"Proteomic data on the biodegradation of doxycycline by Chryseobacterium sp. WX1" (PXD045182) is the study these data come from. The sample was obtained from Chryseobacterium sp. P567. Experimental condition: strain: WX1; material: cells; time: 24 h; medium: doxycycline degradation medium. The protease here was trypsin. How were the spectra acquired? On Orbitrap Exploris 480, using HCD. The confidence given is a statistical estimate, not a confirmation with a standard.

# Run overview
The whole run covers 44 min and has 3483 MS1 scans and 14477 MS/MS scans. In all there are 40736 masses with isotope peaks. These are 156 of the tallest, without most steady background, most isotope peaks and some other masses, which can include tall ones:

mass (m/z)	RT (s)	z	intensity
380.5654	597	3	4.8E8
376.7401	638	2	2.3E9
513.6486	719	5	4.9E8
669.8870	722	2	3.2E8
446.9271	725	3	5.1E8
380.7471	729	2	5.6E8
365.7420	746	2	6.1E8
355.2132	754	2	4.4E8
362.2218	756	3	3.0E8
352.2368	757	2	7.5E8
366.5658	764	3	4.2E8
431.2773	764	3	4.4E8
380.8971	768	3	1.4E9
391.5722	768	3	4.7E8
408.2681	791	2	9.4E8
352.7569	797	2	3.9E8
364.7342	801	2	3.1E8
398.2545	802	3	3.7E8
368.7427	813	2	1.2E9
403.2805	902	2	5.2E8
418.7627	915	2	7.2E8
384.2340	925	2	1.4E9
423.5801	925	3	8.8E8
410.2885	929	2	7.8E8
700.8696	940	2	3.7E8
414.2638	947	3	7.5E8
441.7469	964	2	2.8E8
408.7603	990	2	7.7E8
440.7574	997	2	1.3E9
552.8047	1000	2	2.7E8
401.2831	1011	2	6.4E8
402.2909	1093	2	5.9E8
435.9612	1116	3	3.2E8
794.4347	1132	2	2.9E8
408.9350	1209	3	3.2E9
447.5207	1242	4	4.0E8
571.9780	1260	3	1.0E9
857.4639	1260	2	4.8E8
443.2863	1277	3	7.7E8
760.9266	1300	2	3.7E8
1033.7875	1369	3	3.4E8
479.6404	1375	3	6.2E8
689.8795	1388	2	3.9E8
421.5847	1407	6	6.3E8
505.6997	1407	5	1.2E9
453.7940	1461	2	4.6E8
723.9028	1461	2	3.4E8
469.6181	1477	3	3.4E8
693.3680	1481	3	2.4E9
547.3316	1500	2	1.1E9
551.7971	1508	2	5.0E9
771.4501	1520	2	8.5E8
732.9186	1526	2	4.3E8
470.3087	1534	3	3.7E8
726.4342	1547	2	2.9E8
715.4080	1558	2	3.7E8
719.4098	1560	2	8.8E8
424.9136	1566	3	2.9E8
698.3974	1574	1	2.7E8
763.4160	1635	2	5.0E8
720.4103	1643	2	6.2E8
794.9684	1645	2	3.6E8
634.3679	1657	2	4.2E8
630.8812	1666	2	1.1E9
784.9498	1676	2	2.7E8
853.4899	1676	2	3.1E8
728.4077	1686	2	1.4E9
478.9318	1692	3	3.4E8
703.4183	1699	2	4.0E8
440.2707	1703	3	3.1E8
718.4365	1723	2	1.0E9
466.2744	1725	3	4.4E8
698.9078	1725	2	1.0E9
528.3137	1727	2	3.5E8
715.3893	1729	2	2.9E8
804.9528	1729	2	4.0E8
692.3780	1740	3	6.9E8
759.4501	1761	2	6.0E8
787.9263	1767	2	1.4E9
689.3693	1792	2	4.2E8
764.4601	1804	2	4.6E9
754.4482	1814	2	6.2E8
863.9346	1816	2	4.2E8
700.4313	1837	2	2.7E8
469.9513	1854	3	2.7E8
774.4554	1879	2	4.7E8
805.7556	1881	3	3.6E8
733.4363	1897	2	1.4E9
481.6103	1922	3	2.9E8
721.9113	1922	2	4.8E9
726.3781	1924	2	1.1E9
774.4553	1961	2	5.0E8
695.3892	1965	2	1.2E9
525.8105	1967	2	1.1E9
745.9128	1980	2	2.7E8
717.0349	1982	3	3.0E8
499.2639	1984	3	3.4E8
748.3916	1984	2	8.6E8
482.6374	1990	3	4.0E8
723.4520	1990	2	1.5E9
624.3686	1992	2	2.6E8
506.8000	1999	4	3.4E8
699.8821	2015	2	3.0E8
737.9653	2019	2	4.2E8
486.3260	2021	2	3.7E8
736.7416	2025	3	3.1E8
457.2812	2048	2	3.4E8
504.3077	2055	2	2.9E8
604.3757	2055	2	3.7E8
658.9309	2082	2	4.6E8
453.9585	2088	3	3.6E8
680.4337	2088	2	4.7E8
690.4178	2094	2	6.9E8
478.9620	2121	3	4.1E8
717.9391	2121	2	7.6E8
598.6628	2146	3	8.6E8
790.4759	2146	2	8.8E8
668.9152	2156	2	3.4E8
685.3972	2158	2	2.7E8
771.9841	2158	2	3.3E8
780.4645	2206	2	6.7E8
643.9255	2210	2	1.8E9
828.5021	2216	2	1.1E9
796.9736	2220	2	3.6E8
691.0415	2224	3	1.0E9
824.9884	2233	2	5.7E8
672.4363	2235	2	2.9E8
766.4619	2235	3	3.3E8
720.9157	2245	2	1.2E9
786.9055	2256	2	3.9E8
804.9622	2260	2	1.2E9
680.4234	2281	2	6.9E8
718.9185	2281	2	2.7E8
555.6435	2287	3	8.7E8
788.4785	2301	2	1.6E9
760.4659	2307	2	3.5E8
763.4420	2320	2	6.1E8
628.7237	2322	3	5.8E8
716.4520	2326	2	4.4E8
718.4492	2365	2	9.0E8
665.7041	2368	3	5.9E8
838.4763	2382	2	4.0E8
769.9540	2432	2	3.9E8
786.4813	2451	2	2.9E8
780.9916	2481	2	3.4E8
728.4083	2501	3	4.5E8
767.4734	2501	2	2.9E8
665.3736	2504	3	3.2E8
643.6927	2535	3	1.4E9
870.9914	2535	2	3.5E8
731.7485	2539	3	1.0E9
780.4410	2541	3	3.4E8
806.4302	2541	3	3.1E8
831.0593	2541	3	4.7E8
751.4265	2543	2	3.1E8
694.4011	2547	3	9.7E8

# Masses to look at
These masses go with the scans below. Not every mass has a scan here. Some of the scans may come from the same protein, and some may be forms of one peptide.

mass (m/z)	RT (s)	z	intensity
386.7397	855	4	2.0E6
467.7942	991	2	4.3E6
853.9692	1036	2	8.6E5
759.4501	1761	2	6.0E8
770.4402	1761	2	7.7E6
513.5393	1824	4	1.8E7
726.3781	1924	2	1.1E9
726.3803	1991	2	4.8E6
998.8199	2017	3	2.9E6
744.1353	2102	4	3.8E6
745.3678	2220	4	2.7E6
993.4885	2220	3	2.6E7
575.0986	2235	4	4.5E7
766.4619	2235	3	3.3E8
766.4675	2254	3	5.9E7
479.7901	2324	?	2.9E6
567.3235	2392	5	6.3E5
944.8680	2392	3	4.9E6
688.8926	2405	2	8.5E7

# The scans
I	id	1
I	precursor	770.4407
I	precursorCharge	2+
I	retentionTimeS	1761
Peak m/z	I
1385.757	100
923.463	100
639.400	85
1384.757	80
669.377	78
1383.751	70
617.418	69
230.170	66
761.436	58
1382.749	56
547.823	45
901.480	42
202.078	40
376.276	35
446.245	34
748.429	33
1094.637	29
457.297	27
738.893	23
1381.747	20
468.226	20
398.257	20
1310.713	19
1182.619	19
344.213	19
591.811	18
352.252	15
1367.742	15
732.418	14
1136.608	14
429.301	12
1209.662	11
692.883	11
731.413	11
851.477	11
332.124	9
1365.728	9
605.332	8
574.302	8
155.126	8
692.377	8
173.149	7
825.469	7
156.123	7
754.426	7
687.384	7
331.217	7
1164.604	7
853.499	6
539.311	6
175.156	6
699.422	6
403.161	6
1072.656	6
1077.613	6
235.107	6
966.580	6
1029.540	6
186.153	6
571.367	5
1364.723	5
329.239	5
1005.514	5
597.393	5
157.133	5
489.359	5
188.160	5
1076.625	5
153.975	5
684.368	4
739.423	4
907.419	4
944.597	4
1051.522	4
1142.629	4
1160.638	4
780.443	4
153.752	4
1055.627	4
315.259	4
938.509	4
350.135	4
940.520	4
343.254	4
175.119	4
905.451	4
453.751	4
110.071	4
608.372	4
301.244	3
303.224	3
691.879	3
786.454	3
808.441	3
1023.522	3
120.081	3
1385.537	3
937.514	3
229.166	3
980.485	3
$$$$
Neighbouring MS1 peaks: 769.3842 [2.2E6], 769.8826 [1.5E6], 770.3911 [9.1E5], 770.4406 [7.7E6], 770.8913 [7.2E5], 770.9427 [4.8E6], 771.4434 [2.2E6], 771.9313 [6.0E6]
Candidate sequences: {"(tmt)-TDQLVDGAIK(tmt) plus a sodium ion in place of a proton (+21.982 Da), site not determined": "probable"}
Source protein: Universal stress protein (EU348_05550, A0A411DJZ1, Chryseobacterium indologenes)
Identified fragments:
230.17  intact tag
303.22  a1
331.22  b1
376.28  y1
446.25  b2
489.36  y2
539.31  y8-NH3++
547.82  y8++
574.30  b3
605.33  y9++
617.42  y4
669.38  b4-H2O
687.38  b4
754.43  y5
761.44  p-H2O++
786.45  b5
853.50  y6
905.45  b6-H2O
923.46  b6
966.58  y7
980.49  b7
1023.52  a8
1051.52  b8
1076.63  y8-H2O
1077.61  y8-NH3
1094.64  y8
1136.61  a9
1164.60  b9
1209.66  y9

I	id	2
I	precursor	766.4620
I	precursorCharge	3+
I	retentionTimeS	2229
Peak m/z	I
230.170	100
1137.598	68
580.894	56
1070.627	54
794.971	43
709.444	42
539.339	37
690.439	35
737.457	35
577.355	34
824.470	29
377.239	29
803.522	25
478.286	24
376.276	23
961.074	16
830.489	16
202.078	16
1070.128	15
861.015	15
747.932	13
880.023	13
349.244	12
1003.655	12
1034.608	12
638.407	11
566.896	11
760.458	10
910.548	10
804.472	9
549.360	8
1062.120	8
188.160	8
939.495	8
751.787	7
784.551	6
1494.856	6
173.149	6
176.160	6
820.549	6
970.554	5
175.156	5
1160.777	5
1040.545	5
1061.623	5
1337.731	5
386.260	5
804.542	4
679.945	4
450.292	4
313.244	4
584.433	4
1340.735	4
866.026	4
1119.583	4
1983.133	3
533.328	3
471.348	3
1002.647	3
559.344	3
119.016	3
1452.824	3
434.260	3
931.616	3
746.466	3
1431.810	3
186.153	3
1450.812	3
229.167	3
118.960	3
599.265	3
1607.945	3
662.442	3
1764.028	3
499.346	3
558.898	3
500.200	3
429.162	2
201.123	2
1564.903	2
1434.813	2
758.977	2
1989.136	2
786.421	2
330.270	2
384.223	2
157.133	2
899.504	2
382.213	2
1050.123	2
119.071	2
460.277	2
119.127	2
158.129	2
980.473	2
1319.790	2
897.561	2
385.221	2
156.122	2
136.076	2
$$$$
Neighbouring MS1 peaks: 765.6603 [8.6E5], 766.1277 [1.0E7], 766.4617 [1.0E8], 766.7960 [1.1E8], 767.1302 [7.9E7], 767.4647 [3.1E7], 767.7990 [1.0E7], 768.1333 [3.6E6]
Candidate sequences: {"(tmt)-FTVIIK(tmt)PTDDAVYK(tmt)": "confident"}
Source protein: Biopolymer transporter ExbD (EU348_01925, A0A411DI18, Chryseobacterium indologenes)
Identified fragments:
136.08  imm. Y
201.12  TV internal
230.17  intact tag
349.24  a1
376.28  y1
377.24  b1
429.16  PTDD internal
450.29  a2
460.28  b2-H2O
471.35  IK(tmt) internal
478.29  b2
500.20  PTDDA internal
539.34  y2
549.36  a3
559.34  b3-H2O
577.36  b3
580.89  b6++
584.43  IIK(tmt) internal
599.27  PTDDAV internal
638.41  y3
662.44  a4
679.95  b8++
690.44  b4
709.44  y4
737.46  b9++
747.93  y9++
760.46  p-H2O+++
794.97  b10++
803.52  b5
804.47  y10++
824.47  y5
830.49  b11++
861.02  y11++
880.02  b12++
910.55  y12++
939.50  y6
961.07  y13++
1040.55  y7
1119.58  y8-H2O
1137.60  y8
1160.78  b6
1494.86  y9
1607.95  y10

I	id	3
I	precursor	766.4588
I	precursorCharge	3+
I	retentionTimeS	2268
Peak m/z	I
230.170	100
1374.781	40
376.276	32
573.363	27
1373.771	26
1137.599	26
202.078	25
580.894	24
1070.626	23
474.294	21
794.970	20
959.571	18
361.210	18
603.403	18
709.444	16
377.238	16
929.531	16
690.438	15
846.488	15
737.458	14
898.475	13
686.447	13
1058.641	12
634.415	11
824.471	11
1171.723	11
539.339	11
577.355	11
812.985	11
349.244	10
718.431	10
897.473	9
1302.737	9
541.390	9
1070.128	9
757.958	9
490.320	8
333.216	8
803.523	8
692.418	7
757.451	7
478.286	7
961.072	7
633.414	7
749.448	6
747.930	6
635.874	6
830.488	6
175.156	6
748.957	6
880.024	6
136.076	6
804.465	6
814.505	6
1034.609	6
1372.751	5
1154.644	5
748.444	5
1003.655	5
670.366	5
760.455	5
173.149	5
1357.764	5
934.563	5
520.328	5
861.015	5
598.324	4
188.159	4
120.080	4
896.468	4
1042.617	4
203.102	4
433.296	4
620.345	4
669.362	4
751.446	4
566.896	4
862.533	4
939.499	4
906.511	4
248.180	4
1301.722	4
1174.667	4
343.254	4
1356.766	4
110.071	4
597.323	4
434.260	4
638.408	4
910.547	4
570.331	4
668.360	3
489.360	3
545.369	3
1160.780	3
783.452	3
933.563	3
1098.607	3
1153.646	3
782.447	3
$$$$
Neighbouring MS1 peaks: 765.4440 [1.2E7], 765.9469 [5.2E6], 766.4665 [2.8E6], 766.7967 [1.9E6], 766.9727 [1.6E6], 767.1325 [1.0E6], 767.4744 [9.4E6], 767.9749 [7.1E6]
The same precursor as scan 2. The peaks in common include that scan's y4, y5, y6, y8, y9++, y11++, y12++ and y13++.
Candidate sequences: {"(tmt)-FTVIIK(tmt)PTDDAVYK(tmt)": "confident"}
Source protein: Biopolymer transporter ExbD (EU348_01925, A0A411DI18, Chryseobacterium indologenes)
Identified fragments:
120.08  imm. F
136.08  imm. Y
230.17  intact tag
349.24  a1
376.28  y1
377.24  b1
478.29  b2
539.34  y2
577.36  b3
580.89  b6++
638.41  y3
690.44  b4
692.42  y4-NH3
709.44  y4
737.46  b9++
747.93  y9++
760.46  p-H2O+++
794.97  b10++
803.52  b5
824.47  y5
830.49  b11++
861.02  y11++
880.02  b12++
910.55  y12++
939.50  y6
961.07  y13++
1137.60  y8
1160.78  b6
Likely interfering peptide: (tmt)-FGYALDLSGK(tmt) (2+, m/z 764.94): y2 433.30, b2 434.26, y3 520.33, b3 597.32, y4 633.41, b4 668.36, y5 748.44, b6 896.47

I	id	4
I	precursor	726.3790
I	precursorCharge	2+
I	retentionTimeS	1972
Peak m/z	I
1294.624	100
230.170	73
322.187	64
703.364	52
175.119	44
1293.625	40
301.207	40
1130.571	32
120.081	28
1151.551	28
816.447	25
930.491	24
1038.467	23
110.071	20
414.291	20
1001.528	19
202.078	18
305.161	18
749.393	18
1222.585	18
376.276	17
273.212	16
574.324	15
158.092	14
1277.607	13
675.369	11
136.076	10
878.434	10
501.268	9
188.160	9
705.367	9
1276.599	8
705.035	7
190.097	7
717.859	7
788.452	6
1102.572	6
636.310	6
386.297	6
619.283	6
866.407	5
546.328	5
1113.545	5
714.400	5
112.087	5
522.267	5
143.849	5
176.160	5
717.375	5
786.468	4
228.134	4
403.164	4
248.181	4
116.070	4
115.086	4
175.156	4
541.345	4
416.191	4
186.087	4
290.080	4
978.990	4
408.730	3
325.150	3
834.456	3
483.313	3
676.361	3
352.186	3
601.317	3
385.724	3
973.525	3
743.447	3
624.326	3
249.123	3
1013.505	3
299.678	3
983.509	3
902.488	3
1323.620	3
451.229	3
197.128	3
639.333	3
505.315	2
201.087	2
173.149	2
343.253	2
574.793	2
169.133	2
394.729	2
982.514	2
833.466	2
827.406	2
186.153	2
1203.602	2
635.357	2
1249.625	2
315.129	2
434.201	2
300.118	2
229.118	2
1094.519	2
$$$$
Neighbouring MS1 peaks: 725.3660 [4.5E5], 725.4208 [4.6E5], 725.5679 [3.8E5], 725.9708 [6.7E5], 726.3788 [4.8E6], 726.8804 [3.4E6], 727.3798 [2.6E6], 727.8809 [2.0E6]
Candidate sequences: {"(tmt)-ALC(cam)EINAEFR": "confident"}
Source protein: Small ribosomal subunit protein uS9 (rpsI, A0A411DHU6, Chryseobacterium indologenes)
Identified fragments:
112.09  imm. R-NH3
120.08  imm. F
158.09  y1-NH3
175.12  y1
186.09  NA internal
201.09  AE internal
228.13  IN internal
230.17  intact tag
273.21  a1
290.08  C(cam)E internal
301.21  b1
305.16  y2-NH3
315.13  NAE internal
322.19  y2
386.30  a2
403.16  LC(cam)E internal
414.29  b2
434.20  y3-NH3
451.23  y3
522.27  y4
546.33  a3
574.32  b3
619.28  y5-NH3
636.31  y5
675.37  a4
703.36  b4
717.38  p-H2O++
717.86  p-NH3++
749.39  y6
788.45  a5
816.45  b5
878.43  y7
930.49  b6
983.51  b7-H2O
1001.53  b7
1038.47  y8
1102.57  a8
1113.55  b8-NH3
1130.57  b8
1151.55  y9

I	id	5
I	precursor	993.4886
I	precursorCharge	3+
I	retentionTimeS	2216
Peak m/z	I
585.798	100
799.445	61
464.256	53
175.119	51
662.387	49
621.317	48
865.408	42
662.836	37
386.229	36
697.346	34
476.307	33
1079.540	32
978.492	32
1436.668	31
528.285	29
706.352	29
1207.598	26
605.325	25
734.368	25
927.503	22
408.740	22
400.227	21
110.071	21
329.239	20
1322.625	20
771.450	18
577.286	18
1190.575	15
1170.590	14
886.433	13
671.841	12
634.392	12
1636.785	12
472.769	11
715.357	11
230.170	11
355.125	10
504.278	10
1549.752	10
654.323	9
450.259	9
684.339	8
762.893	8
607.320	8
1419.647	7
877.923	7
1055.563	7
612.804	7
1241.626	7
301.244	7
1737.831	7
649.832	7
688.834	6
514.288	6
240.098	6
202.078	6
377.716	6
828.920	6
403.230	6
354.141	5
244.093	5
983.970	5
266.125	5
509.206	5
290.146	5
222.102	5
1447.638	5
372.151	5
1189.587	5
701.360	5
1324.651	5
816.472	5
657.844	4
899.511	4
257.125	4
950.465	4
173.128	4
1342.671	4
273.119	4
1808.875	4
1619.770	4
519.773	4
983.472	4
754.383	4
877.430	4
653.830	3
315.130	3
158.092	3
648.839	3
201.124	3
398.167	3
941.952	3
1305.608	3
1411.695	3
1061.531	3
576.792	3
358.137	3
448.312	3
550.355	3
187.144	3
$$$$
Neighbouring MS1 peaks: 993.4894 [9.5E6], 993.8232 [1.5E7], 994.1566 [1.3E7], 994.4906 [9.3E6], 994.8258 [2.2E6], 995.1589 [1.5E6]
Candidate sequences: {"(tmt)-VFWHQQDATSLNDQTLMETTLDR": "confident"}
Source protein: Biopolymer transporter ExbD (EU348_01925, A0A411DI18, Chryseobacterium indologenes)
Identified fragments:
110.07  imm. H
158.09  y1-NH3
173.13  SL-CO internal
175.12  y1
201.12  SL internal
230.17  intact tag
244.09  QD internal
257.13  QQ internal
266.13  HQ internal
273.12  y2-NH3
290.15  y2
301.24  a1
315.13  QDA internal
329.24  b1
358.14  NDQ internal
372.15  QQD internal
400.23  b4++
403.23  y3
448.31  a2
464.26  b5++
476.31  b2
504.28  y4
519.77  b6-NH3++
528.29  b6++
576.79  b7-H2O++
577.29  b7-NH3++
585.80  b7++
605.33  y5
612.80  b8-NH3++
621.32  b8++
634.39  a3
662.39  b3
662.84  b9-H2O++
671.84  b9++
706.35  b10-H2O++
715.36  b10++
734.37  y6
762.89  b11-H2O++
771.45  a4
799.45  b4
828.92  b12++
865.41  y7
877.43  b13-H2O++
877.92  b13-NH3++
886.43  b13++
899.51  a5
927.50  b5
941.95  b14-NH3++
950.47  b14++
978.49  y8
1055.56  b6
1061.53  y9-H2O
1079.54  y9
1170.59  b7
1189.59  y10-H2O
1190.58  y10-NH3
1207.60  y10
1241.63  b8
1305.61  y11-NH3
1322.63  y11
1342.67  b9
1411.70  b10-H2O
1419.65  y12-NH3
1436.67  y12
1549.75  y13
1619.77  y14-NH3
1636.79  y14
1737.83  y15
1808.88  y16

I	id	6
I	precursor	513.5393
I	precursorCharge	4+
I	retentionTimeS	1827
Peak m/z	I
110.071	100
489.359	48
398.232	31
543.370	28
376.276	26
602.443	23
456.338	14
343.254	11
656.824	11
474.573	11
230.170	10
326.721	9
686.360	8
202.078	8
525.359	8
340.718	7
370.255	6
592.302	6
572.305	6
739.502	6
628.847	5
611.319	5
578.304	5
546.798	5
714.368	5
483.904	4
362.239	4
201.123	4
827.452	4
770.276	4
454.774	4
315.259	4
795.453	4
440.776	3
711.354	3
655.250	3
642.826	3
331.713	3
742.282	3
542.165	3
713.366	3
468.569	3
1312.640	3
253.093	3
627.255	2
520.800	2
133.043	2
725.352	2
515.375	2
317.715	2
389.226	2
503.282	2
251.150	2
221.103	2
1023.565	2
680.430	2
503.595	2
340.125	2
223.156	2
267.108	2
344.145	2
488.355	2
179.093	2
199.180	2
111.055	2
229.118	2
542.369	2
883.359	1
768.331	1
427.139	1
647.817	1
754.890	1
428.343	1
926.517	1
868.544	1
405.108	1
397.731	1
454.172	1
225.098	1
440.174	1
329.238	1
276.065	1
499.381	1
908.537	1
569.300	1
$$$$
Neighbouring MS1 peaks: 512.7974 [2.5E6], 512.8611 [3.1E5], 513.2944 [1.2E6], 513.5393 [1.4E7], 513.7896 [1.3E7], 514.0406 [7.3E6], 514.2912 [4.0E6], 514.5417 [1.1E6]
Candidate sequences: {"(tmt)-IISHDIDC(cam)EHLLK(tmt)": "confident"}
Source protein: Universal stress protein (EU348_05550, A0A411DJZ1, Chryseobacterium indologenes)
Identified fragments:
110.07  imm. H
133.04  imm. C(cam)
201.12  IS internal
223.16  HL-CO internal
225.10  SH internal
229.12  DI internal
230.17  intact tag
251.15  HL internal
253.09  HD internal
267.11  EH internal
276.07  DC(cam) internal
315.26  a1
331.71  b4-H2O++
340.13  SHD internal
340.72  b4++
343.25  b1
344.15  DID internal
370.26  y4++
376.28  y1
389.23  b5-H2O++
398.23  b5++
405.11  DC(cam)E internal
427.14  C(cam)EH internal
428.34  a2
454.77  b6++
456.34  b2
483.90  b10+++
489.36  y2
503.28  b7-H2O++
503.60  y10+++
515.38  a3
525.36  b3-H2O
542.17  DC(cam)EH internal
543.37  b3
572.31  y7++
592.30  b8++
602.44  y3
628.85  y8++
647.82  b9-H2O++
656.82  b9++
680.43  b4
686.36  y9++
725.35  b10++
739.50  y4
754.89  y10++
795.45  b5
868.54  y5
908.54  b6
1023.57  b7
1312.64  b9

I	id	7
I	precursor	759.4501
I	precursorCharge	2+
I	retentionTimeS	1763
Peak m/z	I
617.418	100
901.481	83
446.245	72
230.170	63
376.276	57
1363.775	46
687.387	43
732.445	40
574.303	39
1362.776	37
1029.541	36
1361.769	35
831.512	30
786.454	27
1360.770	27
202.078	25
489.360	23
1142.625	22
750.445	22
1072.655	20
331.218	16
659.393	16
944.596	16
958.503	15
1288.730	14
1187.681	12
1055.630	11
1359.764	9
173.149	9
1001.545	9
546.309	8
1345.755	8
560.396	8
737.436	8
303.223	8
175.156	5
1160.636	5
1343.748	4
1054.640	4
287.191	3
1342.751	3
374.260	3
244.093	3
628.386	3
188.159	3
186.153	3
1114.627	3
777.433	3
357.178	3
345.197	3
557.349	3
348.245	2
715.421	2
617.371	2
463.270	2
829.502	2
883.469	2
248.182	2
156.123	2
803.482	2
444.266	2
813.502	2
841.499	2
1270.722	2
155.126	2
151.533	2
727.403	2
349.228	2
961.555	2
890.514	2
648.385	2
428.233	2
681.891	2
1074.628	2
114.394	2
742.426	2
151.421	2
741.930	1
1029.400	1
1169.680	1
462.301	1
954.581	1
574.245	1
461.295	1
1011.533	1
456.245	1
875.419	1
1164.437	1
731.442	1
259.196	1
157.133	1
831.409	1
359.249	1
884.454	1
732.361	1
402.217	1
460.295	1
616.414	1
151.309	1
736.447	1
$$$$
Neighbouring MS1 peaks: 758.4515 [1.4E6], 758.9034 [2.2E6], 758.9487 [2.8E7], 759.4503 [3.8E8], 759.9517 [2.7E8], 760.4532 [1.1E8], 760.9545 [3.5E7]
Against scan 1, this peptide measures about 21.98 Da lighter. Recurring here: scan 1's b1, b2, b3, b4, b5, y1, y2 and y4. Shifted by that mass: that scan's b6 to 901.48, b7 to 958.50, b8 to 1029.54, b9 to 1142.63, y5 to 732.45.
Candidate sequences: {"(tmt)-TDQLVDGAIK(tmt)": "confident"}
Source protein: Universal stress protein (EU348_05550, A0A411DJZ1, Chryseobacterium indologenes)
Identified fragments:
230.17  intact tag
244.09  DQ internal
303.22  a1
331.22  b1
357.18  DQL internal
359.25  y1-NH3
376.28  y1
428.23  b2-H2O
446.25  b2
456.25  DQLV internal
489.36  y2
546.31  a3
560.40  y3
574.30  b3
617.42  y4
659.39  a4
687.39  b4
715.42  y5-NH3
732.45  y5
750.45  p-H2O++
786.45  b5
813.50  y6-H2O
831.51  y6
883.47  b6-H2O
884.45  b6-NH3
901.48  b6
944.60  y7
958.50  b7
1001.55  a8
1011.53  b8-H2O
1029.54  b8
1054.64  y8-H2O
1055.63  y8-NH3
1072.66  y8
1114.63  a9
1142.63  b9
1169.68  y9-H2O
1187.68  y9

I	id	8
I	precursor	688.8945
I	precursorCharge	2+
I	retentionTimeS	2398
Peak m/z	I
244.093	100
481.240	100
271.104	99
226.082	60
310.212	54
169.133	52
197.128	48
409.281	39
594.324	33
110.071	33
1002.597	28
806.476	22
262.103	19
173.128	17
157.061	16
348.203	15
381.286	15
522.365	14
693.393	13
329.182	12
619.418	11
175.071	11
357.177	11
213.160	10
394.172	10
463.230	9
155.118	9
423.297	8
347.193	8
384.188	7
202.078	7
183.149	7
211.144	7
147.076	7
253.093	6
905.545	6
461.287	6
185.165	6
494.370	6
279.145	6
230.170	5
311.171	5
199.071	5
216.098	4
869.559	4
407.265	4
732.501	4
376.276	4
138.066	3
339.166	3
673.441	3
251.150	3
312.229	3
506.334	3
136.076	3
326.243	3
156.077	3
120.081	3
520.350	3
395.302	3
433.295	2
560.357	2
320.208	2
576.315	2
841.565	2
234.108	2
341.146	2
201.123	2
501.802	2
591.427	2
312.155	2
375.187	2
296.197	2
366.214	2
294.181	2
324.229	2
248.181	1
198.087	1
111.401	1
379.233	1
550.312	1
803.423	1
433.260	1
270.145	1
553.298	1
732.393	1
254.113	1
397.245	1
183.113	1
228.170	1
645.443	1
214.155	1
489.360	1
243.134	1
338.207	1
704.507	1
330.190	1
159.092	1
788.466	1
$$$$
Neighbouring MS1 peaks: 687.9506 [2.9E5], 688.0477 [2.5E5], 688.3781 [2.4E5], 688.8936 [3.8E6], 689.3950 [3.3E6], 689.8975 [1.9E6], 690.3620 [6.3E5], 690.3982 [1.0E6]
Candidate sequences: {"SSSIPVLVLPIHD": "confident"}
Source protein: Universal stress protein (EU348_05550, A0A411DJZ1, Chryseobacterium indologenes)
Identified fragments:
110.07  imm. H
147.08  a2
157.06  b2-H2O
169.13  PV-CO internal
173.13  SI-CO internal
175.07  b2
183.11  SI-H2O internal
183.15  IP-CO internal
185.17  VL-CO internal
197.13  PV internal
201.12  SI internal
211.14  IP internal
213.16  VL internal
234.11  a3
244.09  b3-H2O
251.15  IH internal
253.09  y2-H2O
262.10  b3
271.10  y2
310.21  IPV internal
312.23  VLV internal
324.23  LPI internal
326.24  LVL internal
347.19  a4
348.20  PIH internal
357.18  b4-H2O
375.19  b4
384.19  y3
397.25  SIPV internal
409.28  PVLV internal
423.30  IPVL internal
461.29  LPIH internal
463.23  y4-H2O
481.24  y4
501.80  y9++
522.37  PVLVL internal
553.30  b6-H2O
576.32  y5-H2O
594.32  y5
619.42  PVLVLP internal
693.39  y6
788.47  y7-H2O
806.48  y7
905.55  y8
1002.60  y9

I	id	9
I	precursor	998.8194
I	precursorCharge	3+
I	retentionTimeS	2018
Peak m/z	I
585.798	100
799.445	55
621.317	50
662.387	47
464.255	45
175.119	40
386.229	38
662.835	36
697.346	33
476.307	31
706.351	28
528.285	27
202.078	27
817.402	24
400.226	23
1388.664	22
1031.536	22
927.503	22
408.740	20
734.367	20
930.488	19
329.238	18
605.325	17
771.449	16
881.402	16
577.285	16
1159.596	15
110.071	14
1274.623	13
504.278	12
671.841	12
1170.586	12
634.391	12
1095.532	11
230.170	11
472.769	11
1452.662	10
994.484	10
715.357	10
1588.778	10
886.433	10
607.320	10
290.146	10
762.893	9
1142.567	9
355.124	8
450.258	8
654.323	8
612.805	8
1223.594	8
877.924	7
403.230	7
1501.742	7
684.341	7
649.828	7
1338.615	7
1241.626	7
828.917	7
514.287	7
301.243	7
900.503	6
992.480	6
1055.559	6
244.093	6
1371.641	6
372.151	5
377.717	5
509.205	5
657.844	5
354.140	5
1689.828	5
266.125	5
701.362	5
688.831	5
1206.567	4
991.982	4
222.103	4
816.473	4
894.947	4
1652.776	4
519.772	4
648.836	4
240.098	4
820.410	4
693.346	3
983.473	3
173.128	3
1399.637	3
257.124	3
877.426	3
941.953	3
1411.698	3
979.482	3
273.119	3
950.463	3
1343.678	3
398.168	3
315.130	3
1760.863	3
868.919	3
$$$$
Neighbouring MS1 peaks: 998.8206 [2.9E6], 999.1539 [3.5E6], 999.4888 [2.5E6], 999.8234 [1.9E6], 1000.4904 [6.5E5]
Relative to scan 5, this peptide measures about 15.99 Da heavier. The peaks in common include scan 5's b13++, b14++, y1, y2, y3, y4, y5 and y6. Shifted by that mass: scan 5's y7 to 881.40, y8 to 994.48, y9 to 1095.53, y10 to 1223.59, y11 to 1338.62.
Candidate sequences: {"(tmt)-VFWHQQDATSLNDQTLM(ox)ETTLDR": "confident"}
Source protein: Biopolymer transporter ExbD (EU348_01925, A0A411DI18, Chryseobacterium indologenes)
Identified fragments:
110.07  imm. H
175.12  y1
230.17  intact tag
244.09  QD internal
257.12  QQ internal
266.13  HQ internal
273.12  y2-NH3
290.15  y2
301.24  a1
315.13  QDA internal
329.24  b1
372.15  QQD internal
400.23  b4++
403.23  y3
464.26  b5++
476.31  b2
504.28  y4
519.77  b6-NH3++
528.29  b6++
577.29  b7-NH3++
585.80  b7++
605.33  y5
612.81  b8-NH3++
621.32  b8++
634.39  a3
662.39  b3
662.84  b9-H2O++
671.84  b9++
706.35  b10-H2O++
715.36  b10++
734.37  y6
762.89  b11-H2O++
771.45  a4
799.45  b4
817.40  y7-CH4SO
820.41  b12-NH3++
828.92  b12++
877.92  b13-NH3++
881.40  y7
886.43  b13++
927.50  b5
930.49  y8-CH4SO
941.95  b14-NH3++
950.46  b14++
991.98  b15-H2O++
992.48  b15-NH3++
994.48  y8
1031.54  y9-CH4SO
1055.56  b6
1095.53  y9
1159.60  y10-CH4SO
1170.59  b7
1206.57  y10-NH3
1223.59  y10
1241.63  b8
1274.62  y11-CH4SO
1338.62  y11
1388.66  y12-CH4SO
1411.70  b10-H2O
1452.66  y12
1501.74  y13-CH4SO
1588.78  y14-CH4SO
1652.78  y14
1689.83  y15-CH4SO
1760.86  y16-CH4SO

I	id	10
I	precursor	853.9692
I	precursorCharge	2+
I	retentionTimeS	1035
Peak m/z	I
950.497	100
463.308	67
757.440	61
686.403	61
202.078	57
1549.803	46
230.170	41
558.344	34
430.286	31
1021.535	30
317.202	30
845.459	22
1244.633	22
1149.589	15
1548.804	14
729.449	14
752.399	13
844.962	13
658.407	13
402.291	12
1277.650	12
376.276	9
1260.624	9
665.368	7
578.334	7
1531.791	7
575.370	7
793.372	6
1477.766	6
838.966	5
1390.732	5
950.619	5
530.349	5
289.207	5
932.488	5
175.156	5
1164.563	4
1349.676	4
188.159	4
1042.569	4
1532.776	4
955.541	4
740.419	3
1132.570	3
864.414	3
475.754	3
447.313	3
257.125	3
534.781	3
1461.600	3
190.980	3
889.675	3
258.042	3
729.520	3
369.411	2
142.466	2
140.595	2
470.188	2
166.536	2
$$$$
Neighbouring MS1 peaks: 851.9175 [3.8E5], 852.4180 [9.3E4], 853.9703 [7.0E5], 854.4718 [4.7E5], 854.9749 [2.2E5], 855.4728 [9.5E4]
Candidate sequences: {"(tmt)-SIQQAPTSSDSK(tmt)": "confident"}
Source protein: TonB-dependent receptor (EU348_17185, A0A411DR24, Chryseobacterium indologenes)
Identified fragments:
230.17  intact tag
257.13  QQ internal
289.21  a1
317.20  b1
376.28  y1
402.29  a2
430.29  b2
463.31  y2
475.75  y7++
530.35  a3
558.34  b3
578.33  y3
658.41  a4
665.37  y4
686.40  b4
729.45  a5
740.42  b5-NH3
752.40  y5
757.44  b5
844.96  p-H2O++
845.46  p-NH3++
932.49  y7-H2O
950.50  y7
955.54  b7
1021.54  y8
1042.57  b8
1132.57  y9-NH3
1149.59  y9
1244.63  b10
1260.62  y10-NH3
1277.65  y10
1390.73  y11

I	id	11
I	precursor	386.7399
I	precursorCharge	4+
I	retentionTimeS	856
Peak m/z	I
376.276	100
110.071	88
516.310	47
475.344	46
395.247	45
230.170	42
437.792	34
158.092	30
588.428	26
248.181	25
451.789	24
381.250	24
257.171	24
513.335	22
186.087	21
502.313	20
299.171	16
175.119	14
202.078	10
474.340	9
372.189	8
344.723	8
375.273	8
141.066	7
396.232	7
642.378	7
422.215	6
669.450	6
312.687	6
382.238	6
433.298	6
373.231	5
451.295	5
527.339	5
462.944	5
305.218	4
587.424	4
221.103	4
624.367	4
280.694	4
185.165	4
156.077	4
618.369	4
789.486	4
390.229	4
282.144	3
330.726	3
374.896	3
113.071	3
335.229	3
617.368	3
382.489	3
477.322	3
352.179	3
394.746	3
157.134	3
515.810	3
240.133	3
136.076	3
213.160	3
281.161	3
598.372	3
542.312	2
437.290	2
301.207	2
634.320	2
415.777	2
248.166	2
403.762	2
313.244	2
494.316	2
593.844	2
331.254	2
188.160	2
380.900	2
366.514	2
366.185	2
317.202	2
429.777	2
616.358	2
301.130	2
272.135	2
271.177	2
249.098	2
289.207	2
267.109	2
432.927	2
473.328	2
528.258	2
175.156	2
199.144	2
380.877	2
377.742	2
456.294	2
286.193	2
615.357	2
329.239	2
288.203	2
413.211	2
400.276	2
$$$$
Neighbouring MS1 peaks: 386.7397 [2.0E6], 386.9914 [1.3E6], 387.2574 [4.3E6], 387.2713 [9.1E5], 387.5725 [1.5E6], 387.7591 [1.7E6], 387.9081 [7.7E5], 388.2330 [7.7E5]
Candidate sequences: unknown

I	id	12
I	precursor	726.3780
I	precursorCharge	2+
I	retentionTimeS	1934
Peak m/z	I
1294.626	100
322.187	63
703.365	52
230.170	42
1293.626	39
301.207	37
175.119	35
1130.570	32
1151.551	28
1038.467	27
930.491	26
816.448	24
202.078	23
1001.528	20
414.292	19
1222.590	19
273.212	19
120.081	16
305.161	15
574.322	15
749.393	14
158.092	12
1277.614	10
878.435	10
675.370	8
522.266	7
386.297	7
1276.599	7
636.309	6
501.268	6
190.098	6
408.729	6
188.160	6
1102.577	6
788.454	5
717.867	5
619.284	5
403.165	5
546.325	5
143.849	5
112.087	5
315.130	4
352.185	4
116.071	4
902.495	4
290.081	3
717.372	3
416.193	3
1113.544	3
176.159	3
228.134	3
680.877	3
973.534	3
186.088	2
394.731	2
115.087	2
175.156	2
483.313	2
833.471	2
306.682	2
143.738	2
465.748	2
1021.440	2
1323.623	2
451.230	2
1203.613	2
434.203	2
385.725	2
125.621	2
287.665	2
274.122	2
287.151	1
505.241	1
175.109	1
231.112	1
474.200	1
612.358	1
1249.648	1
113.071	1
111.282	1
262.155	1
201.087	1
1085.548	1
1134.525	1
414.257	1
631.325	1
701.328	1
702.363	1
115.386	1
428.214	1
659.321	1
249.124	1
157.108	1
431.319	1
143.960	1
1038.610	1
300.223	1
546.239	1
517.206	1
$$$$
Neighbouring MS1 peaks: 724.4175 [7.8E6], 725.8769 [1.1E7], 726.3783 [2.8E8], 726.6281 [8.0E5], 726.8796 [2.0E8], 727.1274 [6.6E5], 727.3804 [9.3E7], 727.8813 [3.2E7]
The same precursor as scan 4. Recurring here: scan 4's y2, y3, y4, y5, y6, y7, y8 and y9.
Candidate sequences: {"(tmt)-ALC(cam)EINAEFR": "confident"}
Source protein: Small ribosomal subunit protein uS9 (rpsI, A0A411DHU6, Chryseobacterium indologenes)
Identified fragments:
112.09  imm. R-NH3
120.08  imm. F
157.11  y1-H2O
158.09  y1-NH3
175.12  y1
186.09  NA internal
201.09  AE internal
228.13  IN internal
230.17  intact tag
273.21  a1
274.12  LC(cam) internal
290.08  C(cam)E internal
301.21  b1
305.16  y2-NH3
315.13  NAE internal
322.19  y2
386.30  a2
403.17  LC(cam)E internal
414.29  b2
428.21  EINA internal
434.20  y3-NH3
451.23  y3
505.24  y4-NH3
517.21  C(cam)EIN internal
522.27  y4
546.33  a3
574.32  b3
619.28  y5-NH3
636.31  y5
675.37  a4
703.37  b4
717.37  p-H2O++
717.87  p-NH3++
749.39  y6
788.45  a5
816.45  b5
878.44  y7
902.50  a6
930.49  b6
973.53  a7
1001.53  b7
1021.44  y8-NH3
1038.47  y8
1102.58  a8
1113.54  b8-NH3
1130.57  b8
1134.53  y9-NH3
1151.55  y9

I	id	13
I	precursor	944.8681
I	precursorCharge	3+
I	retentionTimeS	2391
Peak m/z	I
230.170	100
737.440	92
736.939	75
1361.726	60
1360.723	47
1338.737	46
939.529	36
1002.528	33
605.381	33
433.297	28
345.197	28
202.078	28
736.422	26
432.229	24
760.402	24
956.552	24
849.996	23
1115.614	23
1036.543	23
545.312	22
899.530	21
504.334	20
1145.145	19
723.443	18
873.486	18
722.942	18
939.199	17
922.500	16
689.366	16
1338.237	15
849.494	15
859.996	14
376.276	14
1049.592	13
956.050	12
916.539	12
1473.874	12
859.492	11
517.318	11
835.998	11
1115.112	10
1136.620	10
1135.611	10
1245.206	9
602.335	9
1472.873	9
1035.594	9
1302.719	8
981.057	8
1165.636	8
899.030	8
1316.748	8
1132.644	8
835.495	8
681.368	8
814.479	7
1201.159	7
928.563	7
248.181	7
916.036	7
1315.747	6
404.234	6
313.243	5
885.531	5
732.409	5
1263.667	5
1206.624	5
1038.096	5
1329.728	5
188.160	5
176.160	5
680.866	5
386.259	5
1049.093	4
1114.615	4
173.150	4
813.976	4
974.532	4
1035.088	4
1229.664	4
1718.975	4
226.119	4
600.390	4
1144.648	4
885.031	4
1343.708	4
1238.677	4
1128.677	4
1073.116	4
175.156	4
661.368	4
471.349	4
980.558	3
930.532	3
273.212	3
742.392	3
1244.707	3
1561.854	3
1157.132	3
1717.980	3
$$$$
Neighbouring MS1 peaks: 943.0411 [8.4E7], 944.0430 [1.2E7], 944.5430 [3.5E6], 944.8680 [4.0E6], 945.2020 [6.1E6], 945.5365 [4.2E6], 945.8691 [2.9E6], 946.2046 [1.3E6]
Candidate sequences: {"(tmt)-DSIGSAIEIK(tmt)PGAVNWMTAGK(tmt)": "probable", "(tmt)-DSIGSALEIK(tmt)PGAVNWMTAGK(tmt)": "unlikely"}
Mass alone cannot separate the I and L versions.
Source protein: Pirin family protein (EG352_20040, A0AAD1DWT9, Chryseobacterium indologenes)
Identified fragments for the leading candidate:
226.12  PGA internal
230.17  intact tag
345.20  b1
376.28  y1
404.23  a2
432.23  b2
433.30  y2
471.35  IK(tmt) internal
504.33  y3
517.32  a3
545.31  b3
600.39  EIK(tmt) internal
602.34  b4
605.38  y4
661.37  a5
680.87  y11++
681.37  y11++ iso1
689.37  b5
732.41  a6
736.42  y5
736.94  b10++
737.44  b10++ iso1
742.39  b6-H2O
760.40  b6
813.98  b12++
814.48  b12++ iso1
849.49  b13++
850.00  b13++ iso1
859.49  y12++
860.00  y12++ iso1
873.49  b7
899.03  b14++
916.04  y13++
916.54  y13++ iso1
922.50  y6
939.20  p-NH3+++
939.53  p-NH3+++ iso1
956.05  b15++
956.55  b15++ iso1
974.53  a8
980.56  y14++
1002.53  b8
1036.54  y7
1049.09  b16++
1114.62  b17++
1115.11  b17++ iso1
1115.61  b9
1135.61  y8
1136.62  y8 iso1
1144.65  y18++
1244.71  y20++
1263.67  y10
1343.71  y11-NH3
1360.72  y11
1361.73  y11 iso1
1472.87  b10
1473.87  b10 iso1
1717.98  y12
1718.98  y12 iso1

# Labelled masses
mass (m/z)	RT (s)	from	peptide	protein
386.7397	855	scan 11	unknown	-
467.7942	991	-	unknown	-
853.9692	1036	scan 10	(tmt)-SIQQAPTSSDSK(tmt)	TonB-dependent receptor (A0A411DR24)
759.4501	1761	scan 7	(tmt)-TDQLVDGAIK(tmt)	Universal stress protein (A0A411DJZ1)
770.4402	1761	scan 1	(tmt)-TDQLVDGAIK(tmt) plus a sodium ion in place of a proton (+21.982 Da), site not determined	Universal stress protein (A0A411DJZ1)
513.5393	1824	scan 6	(tmt)-IISHDIDC(cam)EHLLK(tmt)	Universal stress protein (A0A411DJZ1)
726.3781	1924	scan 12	(tmt)-ALC(cam)EINAEFR	rpsI
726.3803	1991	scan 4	(tmt)-ALC(cam)EINAEFR	rpsI
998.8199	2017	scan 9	(tmt)-VFWHQQDATSLNDQTLM(ox)ETTLDR	Biopolymer transporter ExbD (A0A411DI18)
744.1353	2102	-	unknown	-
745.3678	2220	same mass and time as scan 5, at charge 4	(tmt)-VFWHQQDATSLNDQTLMETTLDR	Biopolymer transporter ExbD (A0A411DI18)
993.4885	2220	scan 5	(tmt)-VFWHQQDATSLNDQTLMETTLDR	Biopolymer transporter ExbD (A0A411DI18)
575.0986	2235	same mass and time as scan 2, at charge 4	(tmt)-FTVIIK(tmt)PTDDAVYK(tmt)	Biopolymer transporter ExbD (A0A411DI18)
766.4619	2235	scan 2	(tmt)-FTVIIK(tmt)PTDDAVYK(tmt)	Biopolymer transporter ExbD (A0A411DI18)
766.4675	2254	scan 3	(tmt)-FTVIIK(tmt)PTDDAVYK(tmt)	Biopolymer transporter ExbD (A0A411DI18)
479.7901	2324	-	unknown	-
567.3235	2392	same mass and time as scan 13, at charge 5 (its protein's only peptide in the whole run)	(tmt)-DSIGSAIEIK(tmt)PGAVNWMTAGK(tmt)	Pirin family protein (A0AAD1DWT9) (rests on one peptide)
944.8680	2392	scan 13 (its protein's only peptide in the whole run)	(tmt)-DSIGSAIEIK(tmt)PGAVNWMTAGK(tmt)	Pirin family protein (A0AAD1DWT9) (rests on one peptide)
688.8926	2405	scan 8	SSSIPVLVLPIHD	Universal stress protein (A0A411DJZ1)

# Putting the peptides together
- Scans 1, 6, 7 and 8: 3 peptides of Universal stress protein (EU348_05550, A0A411DJZ1, Chryseobacterium indologenes). These scans cover residues 14-23, 76-88 and 133-145 of its 145 residues.
- Scans 2, 3, 5 and 9: 2 peptides of Biopolymer transporter ExbD (EU348_01925, A0A411DI18, Chryseobacterium indologenes). These scans cover residues 89-111 and 131-144 of its 189 residues.